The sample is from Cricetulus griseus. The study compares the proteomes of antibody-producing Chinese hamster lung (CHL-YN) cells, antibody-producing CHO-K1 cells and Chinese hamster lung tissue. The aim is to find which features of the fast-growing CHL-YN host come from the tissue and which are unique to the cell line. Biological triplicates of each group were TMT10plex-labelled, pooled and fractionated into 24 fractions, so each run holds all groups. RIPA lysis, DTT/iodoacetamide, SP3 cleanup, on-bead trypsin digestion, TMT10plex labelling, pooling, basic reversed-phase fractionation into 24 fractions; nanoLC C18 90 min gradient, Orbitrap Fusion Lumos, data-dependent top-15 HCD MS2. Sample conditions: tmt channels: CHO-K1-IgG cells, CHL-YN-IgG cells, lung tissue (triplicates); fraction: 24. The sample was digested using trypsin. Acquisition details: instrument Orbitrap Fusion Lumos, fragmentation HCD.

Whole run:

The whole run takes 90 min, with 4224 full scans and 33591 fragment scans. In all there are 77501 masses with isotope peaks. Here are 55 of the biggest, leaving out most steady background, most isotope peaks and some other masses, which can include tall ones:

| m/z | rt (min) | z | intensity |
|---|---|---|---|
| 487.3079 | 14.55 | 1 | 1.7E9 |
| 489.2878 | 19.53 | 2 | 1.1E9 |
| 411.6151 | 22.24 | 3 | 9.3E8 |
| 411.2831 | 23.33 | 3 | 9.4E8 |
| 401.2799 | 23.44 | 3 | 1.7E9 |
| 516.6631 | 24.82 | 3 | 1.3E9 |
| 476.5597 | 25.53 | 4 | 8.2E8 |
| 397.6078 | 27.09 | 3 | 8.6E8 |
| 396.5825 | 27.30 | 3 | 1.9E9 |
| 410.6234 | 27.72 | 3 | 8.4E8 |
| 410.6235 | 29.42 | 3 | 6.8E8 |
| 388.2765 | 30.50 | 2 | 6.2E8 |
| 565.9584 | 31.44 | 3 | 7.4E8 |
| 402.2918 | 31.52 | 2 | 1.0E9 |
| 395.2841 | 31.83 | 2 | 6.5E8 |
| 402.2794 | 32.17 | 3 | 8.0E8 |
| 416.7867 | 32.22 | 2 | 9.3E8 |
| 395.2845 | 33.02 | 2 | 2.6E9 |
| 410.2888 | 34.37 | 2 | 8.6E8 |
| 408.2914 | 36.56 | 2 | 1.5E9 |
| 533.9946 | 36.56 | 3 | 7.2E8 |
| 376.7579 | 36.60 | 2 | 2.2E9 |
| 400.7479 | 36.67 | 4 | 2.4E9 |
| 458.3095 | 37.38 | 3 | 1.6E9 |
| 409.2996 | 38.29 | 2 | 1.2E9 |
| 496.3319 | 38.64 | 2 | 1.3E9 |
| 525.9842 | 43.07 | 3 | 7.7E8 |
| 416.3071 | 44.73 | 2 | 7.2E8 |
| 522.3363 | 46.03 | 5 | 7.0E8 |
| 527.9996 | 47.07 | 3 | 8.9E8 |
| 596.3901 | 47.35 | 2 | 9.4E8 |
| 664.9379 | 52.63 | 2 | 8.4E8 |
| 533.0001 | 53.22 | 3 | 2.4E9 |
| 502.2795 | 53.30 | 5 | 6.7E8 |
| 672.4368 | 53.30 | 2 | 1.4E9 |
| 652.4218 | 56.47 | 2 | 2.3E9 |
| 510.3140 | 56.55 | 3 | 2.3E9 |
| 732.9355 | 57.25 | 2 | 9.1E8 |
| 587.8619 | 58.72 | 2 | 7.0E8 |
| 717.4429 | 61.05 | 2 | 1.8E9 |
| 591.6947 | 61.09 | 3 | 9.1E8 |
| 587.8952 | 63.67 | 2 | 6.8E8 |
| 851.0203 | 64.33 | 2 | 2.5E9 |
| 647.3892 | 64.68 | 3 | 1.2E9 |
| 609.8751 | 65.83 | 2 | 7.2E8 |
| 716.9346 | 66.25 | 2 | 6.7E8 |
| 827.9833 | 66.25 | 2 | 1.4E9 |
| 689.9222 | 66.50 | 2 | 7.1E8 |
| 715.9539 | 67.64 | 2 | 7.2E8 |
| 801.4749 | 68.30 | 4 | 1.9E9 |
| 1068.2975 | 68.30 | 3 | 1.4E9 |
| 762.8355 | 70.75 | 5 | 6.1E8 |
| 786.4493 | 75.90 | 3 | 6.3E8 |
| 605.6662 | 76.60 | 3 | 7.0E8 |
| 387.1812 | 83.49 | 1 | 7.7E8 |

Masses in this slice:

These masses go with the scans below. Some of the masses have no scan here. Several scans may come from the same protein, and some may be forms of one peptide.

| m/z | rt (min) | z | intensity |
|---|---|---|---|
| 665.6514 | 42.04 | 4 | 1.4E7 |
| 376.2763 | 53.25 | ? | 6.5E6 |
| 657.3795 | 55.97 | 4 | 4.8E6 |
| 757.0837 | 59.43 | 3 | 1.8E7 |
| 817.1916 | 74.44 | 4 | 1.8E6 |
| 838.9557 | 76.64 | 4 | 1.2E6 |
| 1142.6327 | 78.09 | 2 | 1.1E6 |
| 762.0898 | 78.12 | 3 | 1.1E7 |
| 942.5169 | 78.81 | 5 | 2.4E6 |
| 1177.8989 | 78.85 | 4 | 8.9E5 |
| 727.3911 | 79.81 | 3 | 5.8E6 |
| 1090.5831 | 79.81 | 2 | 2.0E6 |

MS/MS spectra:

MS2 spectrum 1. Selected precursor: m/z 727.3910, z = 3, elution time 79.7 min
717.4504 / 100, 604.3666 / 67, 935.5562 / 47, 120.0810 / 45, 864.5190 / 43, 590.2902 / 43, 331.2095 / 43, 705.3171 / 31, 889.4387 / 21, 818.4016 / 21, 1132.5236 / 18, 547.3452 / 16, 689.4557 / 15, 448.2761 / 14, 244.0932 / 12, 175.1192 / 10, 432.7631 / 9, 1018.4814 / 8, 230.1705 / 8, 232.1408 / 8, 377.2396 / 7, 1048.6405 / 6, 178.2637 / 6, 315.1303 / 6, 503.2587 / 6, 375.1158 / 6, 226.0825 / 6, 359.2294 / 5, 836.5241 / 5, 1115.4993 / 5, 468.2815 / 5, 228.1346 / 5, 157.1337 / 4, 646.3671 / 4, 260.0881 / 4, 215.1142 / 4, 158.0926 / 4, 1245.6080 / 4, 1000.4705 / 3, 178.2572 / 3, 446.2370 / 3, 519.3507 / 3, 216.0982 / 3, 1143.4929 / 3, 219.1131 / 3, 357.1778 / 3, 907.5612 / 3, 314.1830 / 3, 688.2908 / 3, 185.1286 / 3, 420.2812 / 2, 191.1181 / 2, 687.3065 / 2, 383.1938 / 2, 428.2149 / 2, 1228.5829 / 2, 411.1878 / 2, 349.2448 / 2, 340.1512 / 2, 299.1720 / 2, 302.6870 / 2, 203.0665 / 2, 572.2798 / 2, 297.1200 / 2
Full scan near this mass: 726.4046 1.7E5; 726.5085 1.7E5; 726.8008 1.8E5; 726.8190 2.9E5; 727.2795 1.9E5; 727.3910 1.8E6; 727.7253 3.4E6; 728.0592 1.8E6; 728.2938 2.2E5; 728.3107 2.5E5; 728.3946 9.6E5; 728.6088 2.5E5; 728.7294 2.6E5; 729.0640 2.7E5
What each peak is: [(120.0810, "imm(F)"), (157.1337, "internal AI-28"), (158.0926, "y1-17"), (175.1192, "y1"), (185.1286, "internal AI"), (191.1181, "internal FA-28"), (203.0665, "internal DS"), (215.1142, "y2-17"), (216.0982, "internal NE-28"), (219.1131, "internal FA"), (226.0825, "internal NE-18"), (228.1346, "internal IN"), (230.1705, "cleaved tag"), (232.1408, "y2"), (244.0932, "internal NE"), (260.0881, "internal DSG"), (297.1200, "internal NEA-18"), (299.1720, "internal AIN"), (314.1830, "y3-17"), (315.1303, "internal NEA"), (331.2095, "y3"), (349.2448, "a1"), (357.1778, "internal INE"), (375.1158, "internal DSGD"), (377.2396, "b1"), (420.2812, "a2"), (428.2149, "internal AINE"), (446.2370, "y4"), (448.2761, "b2"), (503.2587, "y5"), (519.3507, "a3"), (547.3452, "b3"), (572.2798, "y6-18"), (590.2902, "y6"), (604.3666, "b4"), (687.3065, "y7-18"), (688.2908, "y7-17"), (689.4557, "a5"), (705.3171, "y7"), (717.4504, "b5"), (818.4016, "y8"), (836.5241, "a6"), (864.5190, "b6"), (889.4387, "y9"), (907.5612, "a7"), (935.5562, "b7"), (1000.4705, "y10-18"), (1018.4814, "y10"), (1048.6405, "b8"), (1115.4993, "y11-17"), (1132.5236, "y11"), (1228.5829, "y12-17"), (1245.6080, "y12")]
Peptide candidates:
#1 (+229.16)-FAVGIFAINEAIDSGDVGR (prob. 0.99)

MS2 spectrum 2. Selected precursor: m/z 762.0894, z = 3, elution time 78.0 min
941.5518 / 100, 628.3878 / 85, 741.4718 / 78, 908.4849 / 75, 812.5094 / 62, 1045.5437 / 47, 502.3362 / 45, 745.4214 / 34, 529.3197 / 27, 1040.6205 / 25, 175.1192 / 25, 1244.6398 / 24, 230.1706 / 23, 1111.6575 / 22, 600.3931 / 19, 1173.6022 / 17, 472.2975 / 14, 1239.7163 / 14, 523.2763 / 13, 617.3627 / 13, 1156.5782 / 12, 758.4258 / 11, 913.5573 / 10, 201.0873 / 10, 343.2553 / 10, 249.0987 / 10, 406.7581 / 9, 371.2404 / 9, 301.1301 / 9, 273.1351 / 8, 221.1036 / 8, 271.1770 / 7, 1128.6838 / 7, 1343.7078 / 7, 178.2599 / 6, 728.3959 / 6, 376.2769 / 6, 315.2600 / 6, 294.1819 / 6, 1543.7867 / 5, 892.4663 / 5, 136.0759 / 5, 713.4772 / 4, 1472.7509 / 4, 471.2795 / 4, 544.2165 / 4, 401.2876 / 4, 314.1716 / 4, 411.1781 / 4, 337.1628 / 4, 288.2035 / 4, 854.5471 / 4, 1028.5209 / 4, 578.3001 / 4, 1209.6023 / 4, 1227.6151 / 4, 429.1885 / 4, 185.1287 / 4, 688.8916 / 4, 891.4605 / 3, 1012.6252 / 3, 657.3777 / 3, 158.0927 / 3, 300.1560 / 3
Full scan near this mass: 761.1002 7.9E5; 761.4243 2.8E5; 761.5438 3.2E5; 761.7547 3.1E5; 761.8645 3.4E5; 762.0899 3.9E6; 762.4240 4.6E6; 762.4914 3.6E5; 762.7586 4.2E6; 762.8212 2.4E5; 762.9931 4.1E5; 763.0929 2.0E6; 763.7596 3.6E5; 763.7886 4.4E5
What each peak is: [(136.0759, "imm(Y)"), (158.0927, "y1-17"), (175.1192, "y1"), (185.1287, "internal LA"), (201.0873, "internal AE"), (230.1706, "cleaved tag"), (271.1770, "y2-17"), (273.1351, "internal HY-28"), (288.2035, "y2"), (300.1560, "internal AEV"), (301.1301, "internal HY"), (314.1716, "internal LAE"), (315.2600, "a1"), (337.1628, "internal AQH"), (343.2553, "b1"), (401.2876, "y3"), (429.1885, "internal QHY"), (472.2975, "b2"), (502.3362, "y4"), (523.2763, "y8^2+"), (529.3197, "b3"), (544.2165, "internal HYQD"), (578.3001, "y9-18^2+"), (600.3931, "a4"), (617.3627, "y5"), (628.3878, "b4"), (688.8916, "b11^2+"), (713.4772, "a5"), (728.3959, "y6-17"), (741.4718, "b5"), (745.4214, "y6"), (812.5094, "b6"), (891.4605, "y7-17"), (908.4849, "y7"), (913.5573, "a7"), (941.5518, "b7"), (1012.6252, "a8"), (1028.5209, "y8-17"), (1040.6205, "b8"), (1045.5437, "y8"), (1111.6575, "b9"), (1156.5782, "y9-17"), (1173.6022, "y9"), (1227.6151, "y10-17"), (1239.7163, "b10"), (1244.6398, "y10"), (1343.7078, "y11"), (1472.7509, "y12"), (1543.7867, "y13")]
Peptide candidates:
#1 (+229.16)-LEGVLAEVAQHYQDTLIR (prob. 0.99)

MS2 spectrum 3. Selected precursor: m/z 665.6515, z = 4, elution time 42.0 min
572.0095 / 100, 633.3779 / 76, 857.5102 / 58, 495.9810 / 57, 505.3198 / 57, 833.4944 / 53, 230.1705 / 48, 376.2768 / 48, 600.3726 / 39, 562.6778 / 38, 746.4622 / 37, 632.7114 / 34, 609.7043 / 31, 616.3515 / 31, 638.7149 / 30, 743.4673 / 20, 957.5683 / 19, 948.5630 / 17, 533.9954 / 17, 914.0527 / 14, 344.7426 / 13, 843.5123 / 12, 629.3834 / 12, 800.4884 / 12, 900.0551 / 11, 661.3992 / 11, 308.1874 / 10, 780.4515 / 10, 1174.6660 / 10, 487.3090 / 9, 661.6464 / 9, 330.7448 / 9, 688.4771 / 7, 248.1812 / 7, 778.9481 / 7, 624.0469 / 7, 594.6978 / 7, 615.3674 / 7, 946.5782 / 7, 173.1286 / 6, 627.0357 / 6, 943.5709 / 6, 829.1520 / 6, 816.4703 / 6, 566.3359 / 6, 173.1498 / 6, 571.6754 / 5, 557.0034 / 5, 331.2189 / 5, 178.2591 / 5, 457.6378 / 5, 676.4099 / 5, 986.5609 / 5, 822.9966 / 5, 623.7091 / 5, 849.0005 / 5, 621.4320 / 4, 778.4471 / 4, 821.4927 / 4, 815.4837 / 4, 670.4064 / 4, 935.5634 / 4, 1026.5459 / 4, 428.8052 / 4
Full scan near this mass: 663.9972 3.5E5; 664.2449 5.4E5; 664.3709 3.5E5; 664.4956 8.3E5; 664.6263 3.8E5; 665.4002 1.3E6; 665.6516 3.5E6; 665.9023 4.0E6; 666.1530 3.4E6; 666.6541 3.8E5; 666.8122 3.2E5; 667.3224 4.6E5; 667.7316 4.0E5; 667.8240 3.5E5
What each peak is: [(230.1705, "cleaved tag"), (308.1874, "y3-18^2+"), (331.2189, "b1"), (344.7426, "b2^2+"), (376.2768, "y1"), (457.6378, "b6^3+"), (487.3090, "y2-18"), (495.9810, "b7^3+"), (505.3198, "y2"), (533.9954, "b8^3+"), (572.0095, "b9^3+"), (609.7043, "b10^3+"), (615.3674, "y3-18"), (616.3515, "y3-17"), (621.4320, "b5^2+"), (633.3779, "y3"), (638.7149, "b11^3+"), (661.3992, "parent-17^4+"), (661.6464, "parent-17^4+ isotope"), (676.4099, "b12^3+"), (688.4771, "b2"), (743.4673, "b7^2+"), (746.4622, "y4"), (800.4884, "b8^2+"), (815.4837, "y5-18"), (816.4703, "y5-17"), (833.4944, "y5"), (849.0005, "b9-17^2+"), (857.5102, "b9^2+"), (914.0527, "b10^2+"), (946.5782, "y6"), (948.5630, "b11-18^2+"), (957.5683, "b11^2+"), (986.5609, "y13^2+"), (1174.6660, "y8")]
Peptide candidates:
#1 (+229.16)-TK(+229.16)PVK(+229.16)EDNNLSLQEK(+229.16) (prob. 0.99)

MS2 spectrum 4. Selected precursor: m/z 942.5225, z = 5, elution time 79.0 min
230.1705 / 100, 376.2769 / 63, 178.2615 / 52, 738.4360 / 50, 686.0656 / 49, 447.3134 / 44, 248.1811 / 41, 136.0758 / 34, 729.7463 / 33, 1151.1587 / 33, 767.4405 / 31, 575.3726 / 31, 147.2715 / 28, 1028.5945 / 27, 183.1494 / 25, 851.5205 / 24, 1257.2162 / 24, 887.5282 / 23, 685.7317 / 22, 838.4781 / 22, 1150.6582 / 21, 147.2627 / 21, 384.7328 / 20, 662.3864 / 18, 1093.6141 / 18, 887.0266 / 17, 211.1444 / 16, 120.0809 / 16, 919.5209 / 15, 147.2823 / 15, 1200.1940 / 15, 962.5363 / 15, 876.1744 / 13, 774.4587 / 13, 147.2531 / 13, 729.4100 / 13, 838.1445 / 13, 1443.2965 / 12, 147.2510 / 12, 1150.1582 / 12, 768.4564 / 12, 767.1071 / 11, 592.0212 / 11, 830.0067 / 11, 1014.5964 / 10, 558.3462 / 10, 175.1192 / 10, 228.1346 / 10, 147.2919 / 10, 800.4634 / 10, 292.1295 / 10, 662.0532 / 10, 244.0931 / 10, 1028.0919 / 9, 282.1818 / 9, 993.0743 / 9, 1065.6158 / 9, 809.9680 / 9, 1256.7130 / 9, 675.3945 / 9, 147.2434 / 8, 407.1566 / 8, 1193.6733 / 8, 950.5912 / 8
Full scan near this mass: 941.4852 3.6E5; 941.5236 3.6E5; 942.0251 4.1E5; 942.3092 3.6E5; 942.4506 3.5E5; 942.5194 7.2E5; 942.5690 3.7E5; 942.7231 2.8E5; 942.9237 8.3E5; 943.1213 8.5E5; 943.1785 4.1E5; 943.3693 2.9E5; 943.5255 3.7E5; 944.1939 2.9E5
What each peak is: [(120.0809, "imm(F)"), (136.0758, "imm(Y)"), (230.1705, "cleaved tag"), (282.1818, "internal PLA"), (376.2769, "y1"), (384.7328, "b5^2+"), (407.1566, "internal YQD"), (447.3134, "y2"), (558.3462, "y3-17"), (575.3726, "y3"), (662.0532, "b14^3+"), (662.3864, "b14^3+ isotope"), (685.7317, "b15^3+"), (686.0656, "b15^3+ isotope"), (738.4360, "y4"), (767.1071, "b17^3+"), (768.4564, "b5"), (830.0067, "b11^2+"), (838.1445, "b19^3+"), (838.4781, "b19^3+ isotope"), (851.5205, "y5"), (887.0266, "b12^2+"), (887.5282, "b12^2+ isotope"), (950.5912, "y6"), (1028.0919, "b15^2+"), (1065.6158, "y7"), (1093.6141, "b16^2+"), (1150.1582, "b17^2+"), (1150.6582, "b17^2+ isotope"), (1151.1587, "b17^2+ 2nd isotope"), (1193.6733, "y8"), (1256.7130, "b19^2+"), (1257.2162, "b19^2+ isotope")]
Peptide candidates:
#1 (+229.16)-RVPADTFTALK(+229.16)NPNAMLVNLEEPLASTYQDVLYQAK(+229.16) (prob. 0.90)

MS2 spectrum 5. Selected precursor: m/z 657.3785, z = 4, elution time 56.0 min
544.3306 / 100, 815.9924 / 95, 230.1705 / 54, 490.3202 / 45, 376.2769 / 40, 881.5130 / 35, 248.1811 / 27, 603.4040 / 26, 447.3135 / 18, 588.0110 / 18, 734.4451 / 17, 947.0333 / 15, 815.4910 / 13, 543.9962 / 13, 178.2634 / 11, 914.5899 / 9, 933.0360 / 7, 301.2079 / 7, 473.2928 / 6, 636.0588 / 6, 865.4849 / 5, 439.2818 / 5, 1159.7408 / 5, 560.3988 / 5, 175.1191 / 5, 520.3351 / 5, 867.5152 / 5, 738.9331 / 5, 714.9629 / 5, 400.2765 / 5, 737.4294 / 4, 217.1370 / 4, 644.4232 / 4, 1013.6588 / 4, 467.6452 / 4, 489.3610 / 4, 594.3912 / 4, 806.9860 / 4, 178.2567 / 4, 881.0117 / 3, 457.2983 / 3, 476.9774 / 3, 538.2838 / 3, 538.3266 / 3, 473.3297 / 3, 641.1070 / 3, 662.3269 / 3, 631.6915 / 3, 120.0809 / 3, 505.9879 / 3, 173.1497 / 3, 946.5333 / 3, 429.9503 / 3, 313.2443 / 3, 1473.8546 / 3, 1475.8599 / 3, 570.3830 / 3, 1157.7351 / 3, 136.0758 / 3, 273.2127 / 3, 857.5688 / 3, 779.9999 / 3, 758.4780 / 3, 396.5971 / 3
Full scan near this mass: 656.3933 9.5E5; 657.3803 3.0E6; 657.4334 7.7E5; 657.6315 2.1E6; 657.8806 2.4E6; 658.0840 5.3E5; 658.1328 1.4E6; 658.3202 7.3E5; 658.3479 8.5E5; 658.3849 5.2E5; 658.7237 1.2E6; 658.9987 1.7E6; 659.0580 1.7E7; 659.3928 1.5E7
What each peak is: [(230.1705, "cleaved tag"), (376.2769, "y1"), (396.5971, "b4^3+"), (439.2818, "b5^3+"), (473.2928, "y2-17"), (476.9774, "b6^3+"), (490.3202, "y2"), (505.9879, "b7^3+"), (544.3306, "b8^3+"), (588.0110, "b9^3+"), (594.3912, "b4^2+"), (603.4040, "y3"), (631.6915, "b10^3+"), (714.9629, "b6^2+"), (734.4451, "y4"), (758.4780, "b7^2+"), (806.9860, "b8-18^2+"), (815.9924, "b8^2+"), (865.4849, "y5"), (881.5130, "b9^2+"), (947.0333, "b10^2+")]
Peptide candidates:
#1 (+229.16)-K(+229.16)NK(+229.16)EQLSDMMMINK(+229.16) (prob. 0.99)
Likely also present: (+229.16)-AVGPASILK(+229.16) (2+, m/z 657.43): b2 400.2765, b3 457.2983, y2 489.3610, y6 857.5688, y7 914.5899, y8 1013.6588

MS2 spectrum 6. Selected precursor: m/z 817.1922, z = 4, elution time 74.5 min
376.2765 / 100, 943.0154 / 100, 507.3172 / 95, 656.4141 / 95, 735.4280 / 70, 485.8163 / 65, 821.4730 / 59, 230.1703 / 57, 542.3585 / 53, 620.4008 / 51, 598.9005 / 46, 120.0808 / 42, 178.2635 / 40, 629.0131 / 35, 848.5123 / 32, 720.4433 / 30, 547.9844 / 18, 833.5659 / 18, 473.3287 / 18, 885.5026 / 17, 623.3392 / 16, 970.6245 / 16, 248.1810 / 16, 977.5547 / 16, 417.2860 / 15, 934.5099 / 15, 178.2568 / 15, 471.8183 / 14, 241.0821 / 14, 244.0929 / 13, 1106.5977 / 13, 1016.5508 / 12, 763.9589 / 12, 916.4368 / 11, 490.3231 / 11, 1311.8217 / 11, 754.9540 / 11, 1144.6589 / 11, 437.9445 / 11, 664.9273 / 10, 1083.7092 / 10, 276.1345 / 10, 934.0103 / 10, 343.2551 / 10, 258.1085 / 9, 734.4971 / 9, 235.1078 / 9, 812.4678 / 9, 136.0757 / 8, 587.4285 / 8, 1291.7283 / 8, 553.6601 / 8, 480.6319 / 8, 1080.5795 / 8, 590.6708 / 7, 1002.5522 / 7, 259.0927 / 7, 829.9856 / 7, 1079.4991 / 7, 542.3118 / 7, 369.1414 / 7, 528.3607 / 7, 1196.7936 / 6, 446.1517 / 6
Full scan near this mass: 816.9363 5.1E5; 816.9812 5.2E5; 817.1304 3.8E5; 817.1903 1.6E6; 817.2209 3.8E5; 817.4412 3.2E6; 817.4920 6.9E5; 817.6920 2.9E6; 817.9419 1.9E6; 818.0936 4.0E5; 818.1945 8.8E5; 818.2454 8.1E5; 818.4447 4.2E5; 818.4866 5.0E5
What each peak is: [(120.0808, "imm(F)"), (230.1703, "cleaved tag"), (241.0821, "internal EE-18"), (244.0929, "internal DQ"), (258.1085, "internal QE"), (259.0927, "internal EE"), (276.1345, "internal FQ"), (376.2765, "y1"), (417.2860, "b3^2+"), (437.9445, "b7^3+"), (446.1517, "internal DQSD"), (480.6319, "b8^3+"), (485.8163, "b4^2+"), (507.3172, "y2"), (542.3585, "b5^2+"), (547.9844, "b10^3+"), (587.4285, "b1"), (590.6708, "b11^3+"), (598.9005, "b6^2+"), (620.4008, "y3"), (629.0131, "b12^3+"), (656.4141, "b7^2+"), (720.4433, "b8^2+"), (734.4971, "b2"), (735.4280, "y4"), (754.9540, "b9-18^2+"), (763.9589, "b9^2+"), (812.4678, "b10-18^2+"), (821.4730, "b10^2+"), (833.5659, "b3"), (848.5123, "y5"), (885.5026, "b11^2+"), (934.0103, "b12-18^2+"), (934.5099, "b12-17^2+"), (943.0154, "b12^2+"), (970.6245, "b4"), (977.5547, "y6"), (1016.5508, "b13^2+"), (1080.5795, "b14^2+"), (1083.7092, "b5"), (1106.5977, "y7"), (1196.7936, "b6"), (1311.8217, "b7")]
Peptide candidates:
#1 (+229.16)-K(+229.16)FVHLLDQSDQDFQEELDLMK(+229.16) (prob. 0.99)

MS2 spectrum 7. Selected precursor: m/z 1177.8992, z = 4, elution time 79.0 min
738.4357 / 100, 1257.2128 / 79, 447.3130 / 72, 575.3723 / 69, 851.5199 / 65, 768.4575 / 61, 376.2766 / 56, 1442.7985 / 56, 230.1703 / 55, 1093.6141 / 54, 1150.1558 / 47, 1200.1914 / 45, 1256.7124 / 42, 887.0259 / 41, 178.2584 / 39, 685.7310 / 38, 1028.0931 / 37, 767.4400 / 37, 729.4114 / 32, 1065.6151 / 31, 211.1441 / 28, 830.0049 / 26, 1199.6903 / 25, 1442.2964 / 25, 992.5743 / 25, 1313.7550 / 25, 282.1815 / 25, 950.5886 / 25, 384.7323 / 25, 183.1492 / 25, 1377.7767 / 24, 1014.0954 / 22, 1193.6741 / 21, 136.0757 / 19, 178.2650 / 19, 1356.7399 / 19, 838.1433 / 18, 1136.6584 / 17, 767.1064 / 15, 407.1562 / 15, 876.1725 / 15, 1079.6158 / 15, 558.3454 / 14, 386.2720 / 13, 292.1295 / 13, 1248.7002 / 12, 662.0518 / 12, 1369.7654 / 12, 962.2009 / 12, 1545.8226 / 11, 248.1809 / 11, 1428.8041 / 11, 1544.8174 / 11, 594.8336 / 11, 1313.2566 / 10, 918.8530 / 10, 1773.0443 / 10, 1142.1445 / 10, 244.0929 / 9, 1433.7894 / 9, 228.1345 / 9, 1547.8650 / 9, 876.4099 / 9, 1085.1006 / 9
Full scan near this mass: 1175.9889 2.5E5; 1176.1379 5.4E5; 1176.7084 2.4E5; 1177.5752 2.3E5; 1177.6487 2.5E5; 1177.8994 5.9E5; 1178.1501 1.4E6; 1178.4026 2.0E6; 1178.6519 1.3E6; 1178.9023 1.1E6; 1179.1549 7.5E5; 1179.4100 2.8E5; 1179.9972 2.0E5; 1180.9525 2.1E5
Same neutral mass as scan 4, in a different charge state and at about the same time. Shared peaks include scan 4's y1, y2, y3, y4, y5, y6, y7 and y8.
What each peak is: [(136.0757, "imm(Y)"), (183.1492, "internal PL-28"), (211.1441, "internal PL"), (228.1345, "internal NL"), (230.1703, "cleaved tag"), (244.0929, "internal QD"), (282.1815, "internal PLA"), (292.1295, "internal YQ"), (376.2766, "y1"), (384.7323, "b5^2+"), (386.2720, "b1"), (407.1562, "internal YQD"), (447.3130, "y2"), (558.3454, "y3-17"), (575.3723, "y3"), (594.8336, "b9^2+"), (662.0518, "b14^3+"), (685.7310, "b15^3+"), (729.4114, "b16^3+"), (738.4357, "y4"), (767.1064, "b17^3+"), (767.4400, "b17^3+ isotope"), (768.4575, "b5"), (830.0049, "b11^2+"), (838.1433, "b19^3+"), (851.5199, "y5"), (887.0259, "b12^2+"), (918.8530, "b21^3+"), (950.5886, "y6"), (992.5743, "b14^2+"), (1028.0931, "b15^2+"), (1065.6151, "y7"), (1085.1006, "b16-17^2+"), (1093.6141, "b16^2+"), (1150.1558, "b17^2+"), (1193.6741, "y8"), (1199.6903, "b18^2+"), (1200.1914, "b18^2+ isotope"), (1256.7124, "b19^2+"), (1257.2128, "b19^2+ isotope"), (1313.2566, "b20^2+"), (1313.7550, "b20^2+ isotope"), (1356.7399, "y9"), (1377.7767, "b21^2+"), (1433.7894, "b22-17^2+"), (1442.2964, "b22^2+"), (1442.7985, "b22^2+ isotope"), (1544.8174, "y11"), (1545.8226, "y11 isotope"), (1773.0443, "b12")]
Peptide candidates:
#1 (+229.16)-RVPADTFTALK(+229.16)NPNAMLVNLEEPLASTYQDVLYQAK(+229.16) (prob. 0.99)

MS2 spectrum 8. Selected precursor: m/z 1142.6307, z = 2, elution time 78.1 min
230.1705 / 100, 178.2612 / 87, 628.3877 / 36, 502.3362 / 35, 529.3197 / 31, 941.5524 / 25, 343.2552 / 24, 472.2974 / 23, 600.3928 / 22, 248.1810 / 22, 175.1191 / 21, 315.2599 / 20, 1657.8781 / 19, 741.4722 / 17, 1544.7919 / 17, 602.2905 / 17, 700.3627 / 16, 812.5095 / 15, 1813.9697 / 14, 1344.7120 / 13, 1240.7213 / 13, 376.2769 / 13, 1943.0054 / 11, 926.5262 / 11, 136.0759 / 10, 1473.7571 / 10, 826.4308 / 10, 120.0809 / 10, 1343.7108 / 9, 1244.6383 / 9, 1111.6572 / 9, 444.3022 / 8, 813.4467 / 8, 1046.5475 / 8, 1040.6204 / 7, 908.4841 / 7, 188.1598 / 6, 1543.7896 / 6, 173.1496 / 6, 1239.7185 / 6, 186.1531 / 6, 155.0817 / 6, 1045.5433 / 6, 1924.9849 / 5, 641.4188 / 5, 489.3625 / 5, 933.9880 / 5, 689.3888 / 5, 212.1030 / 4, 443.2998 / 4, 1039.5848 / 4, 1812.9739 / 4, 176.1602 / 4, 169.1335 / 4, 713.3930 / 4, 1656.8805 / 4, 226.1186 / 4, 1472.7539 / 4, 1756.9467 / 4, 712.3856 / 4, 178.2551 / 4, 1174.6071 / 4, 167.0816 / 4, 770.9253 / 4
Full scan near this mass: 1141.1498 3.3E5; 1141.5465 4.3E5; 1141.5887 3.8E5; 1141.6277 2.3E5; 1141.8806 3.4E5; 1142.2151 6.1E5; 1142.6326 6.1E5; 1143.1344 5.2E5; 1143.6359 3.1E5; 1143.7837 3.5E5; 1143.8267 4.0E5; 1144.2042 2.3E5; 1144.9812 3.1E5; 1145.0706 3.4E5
Same neutral mass as scan 2, at another charge and at about the same time. The peaks in common include that scan's y1, y4, y7, y8, y10, y11, y12 and y13.
What each peak is: [(136.0759, "imm(Y)"), (175.1191, "y1"), (230.1705, "cleaved tag"), (315.2599, "a1"), (343.2552, "b1"), (444.3022, "a2"), (472.2974, "b2"), (502.3362, "y4"), (529.3197, "b3"), (600.3928, "a4"), (628.3877, "b4"), (741.4722, "b5"), (812.5095, "b6"), (908.4841, "y7"), (941.5524, "b7"), (1040.6204, "b8"), (1045.5433, "y8"), (1111.6572, "b9"), (1239.7185, "b10"), (1244.6383, "y10"), (1343.7108, "y11"), (1344.7120, "y11 isotope"), (1472.7539, "y12"), (1543.7896, "y13"), (1656.8805, "y14"), (1812.9739, "y16"), (1924.9849, "y17-17")]
Peptide candidates:
#1 (+229.16)-LEGVLAEVAQHYQDTLIR (prob. 0.99)

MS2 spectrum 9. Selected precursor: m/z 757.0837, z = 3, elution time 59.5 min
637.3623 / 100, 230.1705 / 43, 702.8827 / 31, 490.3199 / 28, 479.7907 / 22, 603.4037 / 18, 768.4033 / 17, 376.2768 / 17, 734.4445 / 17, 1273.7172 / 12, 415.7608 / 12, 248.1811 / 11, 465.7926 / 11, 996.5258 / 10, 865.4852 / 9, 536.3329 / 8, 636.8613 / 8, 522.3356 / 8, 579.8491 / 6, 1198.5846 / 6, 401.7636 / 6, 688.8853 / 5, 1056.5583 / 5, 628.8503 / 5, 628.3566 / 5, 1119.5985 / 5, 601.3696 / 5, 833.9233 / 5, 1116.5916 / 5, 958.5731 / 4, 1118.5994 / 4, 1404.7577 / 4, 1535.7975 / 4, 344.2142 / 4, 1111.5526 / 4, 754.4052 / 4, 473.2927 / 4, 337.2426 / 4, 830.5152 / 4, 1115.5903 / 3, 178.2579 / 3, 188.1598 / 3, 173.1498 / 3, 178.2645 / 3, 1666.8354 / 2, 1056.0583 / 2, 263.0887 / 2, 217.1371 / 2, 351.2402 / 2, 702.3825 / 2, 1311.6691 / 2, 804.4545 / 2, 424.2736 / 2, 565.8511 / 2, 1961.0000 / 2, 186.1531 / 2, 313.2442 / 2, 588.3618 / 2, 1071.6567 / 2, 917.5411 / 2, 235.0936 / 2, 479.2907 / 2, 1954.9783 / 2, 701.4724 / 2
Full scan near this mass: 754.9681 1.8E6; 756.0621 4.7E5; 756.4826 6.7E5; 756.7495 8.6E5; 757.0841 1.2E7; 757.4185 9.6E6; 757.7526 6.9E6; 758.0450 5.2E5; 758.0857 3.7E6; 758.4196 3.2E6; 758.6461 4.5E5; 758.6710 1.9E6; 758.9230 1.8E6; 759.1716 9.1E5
Against scan 5, this peptide measures about 357.26 Da lighter. Recurring here: that scan's y1, y2, y3, y4 and y5. Shifted by that mass, divided by the ion's charge: that scan's b4^2+ to 415.7608 (b3^2+ here), b6^2+ to 536.3329 (b5^2+ here), b7^2+ to 579.8491 (b6^2+ here), b8^2+ to 637.3623 (b7^2+ here), b9^2+ to 702.8827 (b8^2+ here).
What each peak is: [(230.1705, "cleaved tag"), (235.0936, "internal MM-28"), (263.0887, "internal MM"), (344.2142, "b1"), (351.2402, "b2^2+"), (376.2768, "y1"), (415.7608, "b3^2+"), (473.2927, "y2-17"), (479.7907, "b4^2+"), (490.3199, "y2"), (536.3329, "b5^2+"), (579.8491, "b6^2+"), (603.4037, "y3"), (628.3566, "b7-18^2+"), (628.8503, "b7-17^2+"), (637.3623, "b7^2+"), (701.4724, "b2"), (702.8827, "b8^2+"), (734.4445, "y4"), (768.4033, "b9^2+"), (830.5152, "b3"), (833.9233, "b10^2+"), (865.4852, "y5"), (958.5731, "b4"), (996.5258, "y6"), (1071.6567, "b5"), (1111.5526, "y7"), (1198.5846, "y8"), (1273.7172, "b7"), (1311.6691, "y9"), (1404.7577, "b8"), (1535.7975, "b9"), (1666.8354, "b10")]
Peptide candidates:
#1 (+229.16)-NK(+229.16)EQLSDMMMINK(+229.16) (prob. 0.99)

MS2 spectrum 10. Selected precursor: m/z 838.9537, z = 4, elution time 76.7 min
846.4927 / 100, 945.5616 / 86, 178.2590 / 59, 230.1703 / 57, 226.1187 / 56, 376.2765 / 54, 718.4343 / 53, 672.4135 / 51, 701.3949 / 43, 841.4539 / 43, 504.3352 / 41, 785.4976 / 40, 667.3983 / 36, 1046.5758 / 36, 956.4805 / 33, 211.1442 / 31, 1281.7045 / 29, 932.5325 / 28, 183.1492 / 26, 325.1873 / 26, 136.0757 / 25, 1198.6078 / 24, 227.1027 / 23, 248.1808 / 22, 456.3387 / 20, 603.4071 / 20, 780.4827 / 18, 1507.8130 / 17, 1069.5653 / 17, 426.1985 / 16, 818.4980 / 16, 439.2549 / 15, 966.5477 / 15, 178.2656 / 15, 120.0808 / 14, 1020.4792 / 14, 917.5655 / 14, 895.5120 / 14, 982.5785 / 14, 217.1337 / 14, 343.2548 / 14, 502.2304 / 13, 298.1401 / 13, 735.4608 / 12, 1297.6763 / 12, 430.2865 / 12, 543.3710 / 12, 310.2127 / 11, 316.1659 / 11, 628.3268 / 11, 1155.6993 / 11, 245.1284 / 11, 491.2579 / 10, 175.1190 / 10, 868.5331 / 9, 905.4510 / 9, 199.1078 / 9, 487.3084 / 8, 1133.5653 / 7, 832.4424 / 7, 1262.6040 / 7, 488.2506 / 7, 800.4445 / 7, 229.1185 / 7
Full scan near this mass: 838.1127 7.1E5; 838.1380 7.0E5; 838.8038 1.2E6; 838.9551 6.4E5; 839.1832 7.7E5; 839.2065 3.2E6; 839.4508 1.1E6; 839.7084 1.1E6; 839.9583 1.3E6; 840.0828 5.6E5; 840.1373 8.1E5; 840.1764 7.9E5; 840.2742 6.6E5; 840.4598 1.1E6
What each peak is: [(120.0808, "imm(F)"), (136.0757, "imm(Y)"), (230.1703, "cleaved tag"), (298.1401, "internal PEA"), (316.1659, "internal PFA"), (325.1873, "internal PQV"), (376.2765, "y1"), (426.1985, "internal PEAQ"), (430.2865, "b2"), (439.2549, "y5-18^2+"), (487.3084, "y2-17"), (488.2506, "internal PQVY"), (502.2304, "internal PFAAD"), (504.3352, "y2"), (543.3710, "b3"), (667.3983, "y3"), (672.4135, "b4"), (780.4827, "y4"), (785.4976, "b5"), (868.5331, "b6-64"), (895.5120, "y5"), (932.5325, "b6"), (966.5477, "y6"), (982.5785, "b7-64"), (1046.5758, "b7"), (1281.7045, "y9")]
Peptide candidates:
#1 (+229.16)-TVLELM(+15.99)NPEAQLPQVYPFAADLYQK(+229.16) (prob. 0.99)
Likely also present: (+229.16)-LLFDQVPLVEIDGM(+15.99)PLTQSR (3+, m/z 839.46): y1 175.1190, b2 456.3387, y4 491.2579, b3 603.4071, y6 701.3949, b4 718.4343, b5 846.4927, y8 905.4510, b6 945.5616, y9 1020.4792, y10 1133.5653, b8 1155.6993, y11 1262.6040

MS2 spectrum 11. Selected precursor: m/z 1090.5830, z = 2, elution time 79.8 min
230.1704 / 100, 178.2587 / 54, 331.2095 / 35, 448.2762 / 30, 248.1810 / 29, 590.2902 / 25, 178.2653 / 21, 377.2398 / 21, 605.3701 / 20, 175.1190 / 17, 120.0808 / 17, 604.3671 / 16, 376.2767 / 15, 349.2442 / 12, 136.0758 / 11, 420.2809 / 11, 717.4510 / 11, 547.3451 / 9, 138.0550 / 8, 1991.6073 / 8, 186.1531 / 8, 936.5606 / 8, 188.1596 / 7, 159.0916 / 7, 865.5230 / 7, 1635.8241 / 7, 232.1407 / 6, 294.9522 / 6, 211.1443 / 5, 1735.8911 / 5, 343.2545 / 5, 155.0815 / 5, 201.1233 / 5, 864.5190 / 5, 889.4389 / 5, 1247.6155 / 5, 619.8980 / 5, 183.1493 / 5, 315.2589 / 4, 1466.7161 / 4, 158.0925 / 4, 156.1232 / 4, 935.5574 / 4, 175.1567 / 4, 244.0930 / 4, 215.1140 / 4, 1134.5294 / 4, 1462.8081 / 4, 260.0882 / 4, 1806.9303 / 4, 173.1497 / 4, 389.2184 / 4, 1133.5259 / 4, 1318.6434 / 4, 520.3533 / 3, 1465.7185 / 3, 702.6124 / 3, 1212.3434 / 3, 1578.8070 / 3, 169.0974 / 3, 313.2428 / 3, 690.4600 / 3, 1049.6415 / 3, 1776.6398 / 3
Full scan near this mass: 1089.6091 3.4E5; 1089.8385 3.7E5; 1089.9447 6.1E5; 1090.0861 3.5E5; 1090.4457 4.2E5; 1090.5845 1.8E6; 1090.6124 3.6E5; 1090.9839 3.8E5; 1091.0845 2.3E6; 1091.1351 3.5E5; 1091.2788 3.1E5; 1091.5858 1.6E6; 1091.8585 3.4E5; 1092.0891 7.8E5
The same neutral mass as scan 1, in a different charge state and at about the same time. Recurring here: that scan's b5, b6, b7, y1, y2, y3, y6 and y9.
What each peak is: [(120.0808, "imm(F)"), (158.0925, "y1-17"), (175.1190, "y1"), (215.1140, "y2-17"), (230.1704, "cleaved tag"), (232.1407, "y2"), (260.0882, "internal DSG"), (331.2095, "y3"), (349.2442, "a1"), (377.2398, "b1"), (389.2184, "internal GIFA"), (420.2809, "a2"), (448.2762, "b2"), (547.3451, "b3"), (590.2902, "y6"), (604.3671, "b4"), (717.4510, "b5"), (864.5190, "b6"), (889.4389, "y9"), (935.5574, "b7")]
Peptide candidates:
#1 (+229.16)-FAVGIFAINEAIDSGDVGR (prob. 0.99)

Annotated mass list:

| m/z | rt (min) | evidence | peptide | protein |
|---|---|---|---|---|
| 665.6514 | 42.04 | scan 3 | (+229.16)-TK(+229.16)PVK(+229.16)EDNNLSLQEK(+229.16) | Iqgap1 |
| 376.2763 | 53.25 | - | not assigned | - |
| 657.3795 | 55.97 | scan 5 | (+229.16)-K(+229.16)NK(+229.16)EQLSDMMMINK(+229.16) | Iqgap1 |
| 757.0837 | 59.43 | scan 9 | (+229.16)-NK(+229.16)EQLSDMMMINK(+229.16) | Iqgap1 |
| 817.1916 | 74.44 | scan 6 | (+229.16)-K(+229.16)FVHLLDQSDQDFQEELDLMK(+229.16) | Iqgap1 |
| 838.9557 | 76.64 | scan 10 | (+229.16)-TVLELM(+15.99)NPEAQLPQVYPFAADLYQK(+229.16) | Iqgap1 |
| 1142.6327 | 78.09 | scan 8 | (+229.16)-LEGVLAEVAQHYQDTLIR | Iqgap1 |
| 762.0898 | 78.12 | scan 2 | (+229.16)-LEGVLAEVAQHYQDTLIR | Iqgap1 |
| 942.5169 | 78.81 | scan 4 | (+229.16)-RVPADTFTALK(+229.16)NPNAMLVNLEEPLASTYQDVLYQAK(+229.16) | Iqgap1 |
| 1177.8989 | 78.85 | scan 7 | (+229.16)-RVPADTFTALK(+229.16)NPNAMLVNLEEPLASTYQDVLYQAK(+229.16) | Iqgap1 |
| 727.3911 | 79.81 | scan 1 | (+229.16)-FAVGIFAINEAIDSGDVGR | Iqgap1 |
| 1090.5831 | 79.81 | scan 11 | (+229.16)-FAVGIFAINEAIDSGDVGR | Iqgap1 |

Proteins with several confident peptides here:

- Scans 1, 2, 3, 4, 5, 6, 7, 8, 9, 10 and 11: 8 peptides of Ras GTPase-activating-like protein IQGAP1 (Iqgap1, A0A8C2MPD4). These scans cover residues 231-266, 407-431, 568-585, 623-641, 871-891, 940-953 and 1441-1455 of its 1657 residues.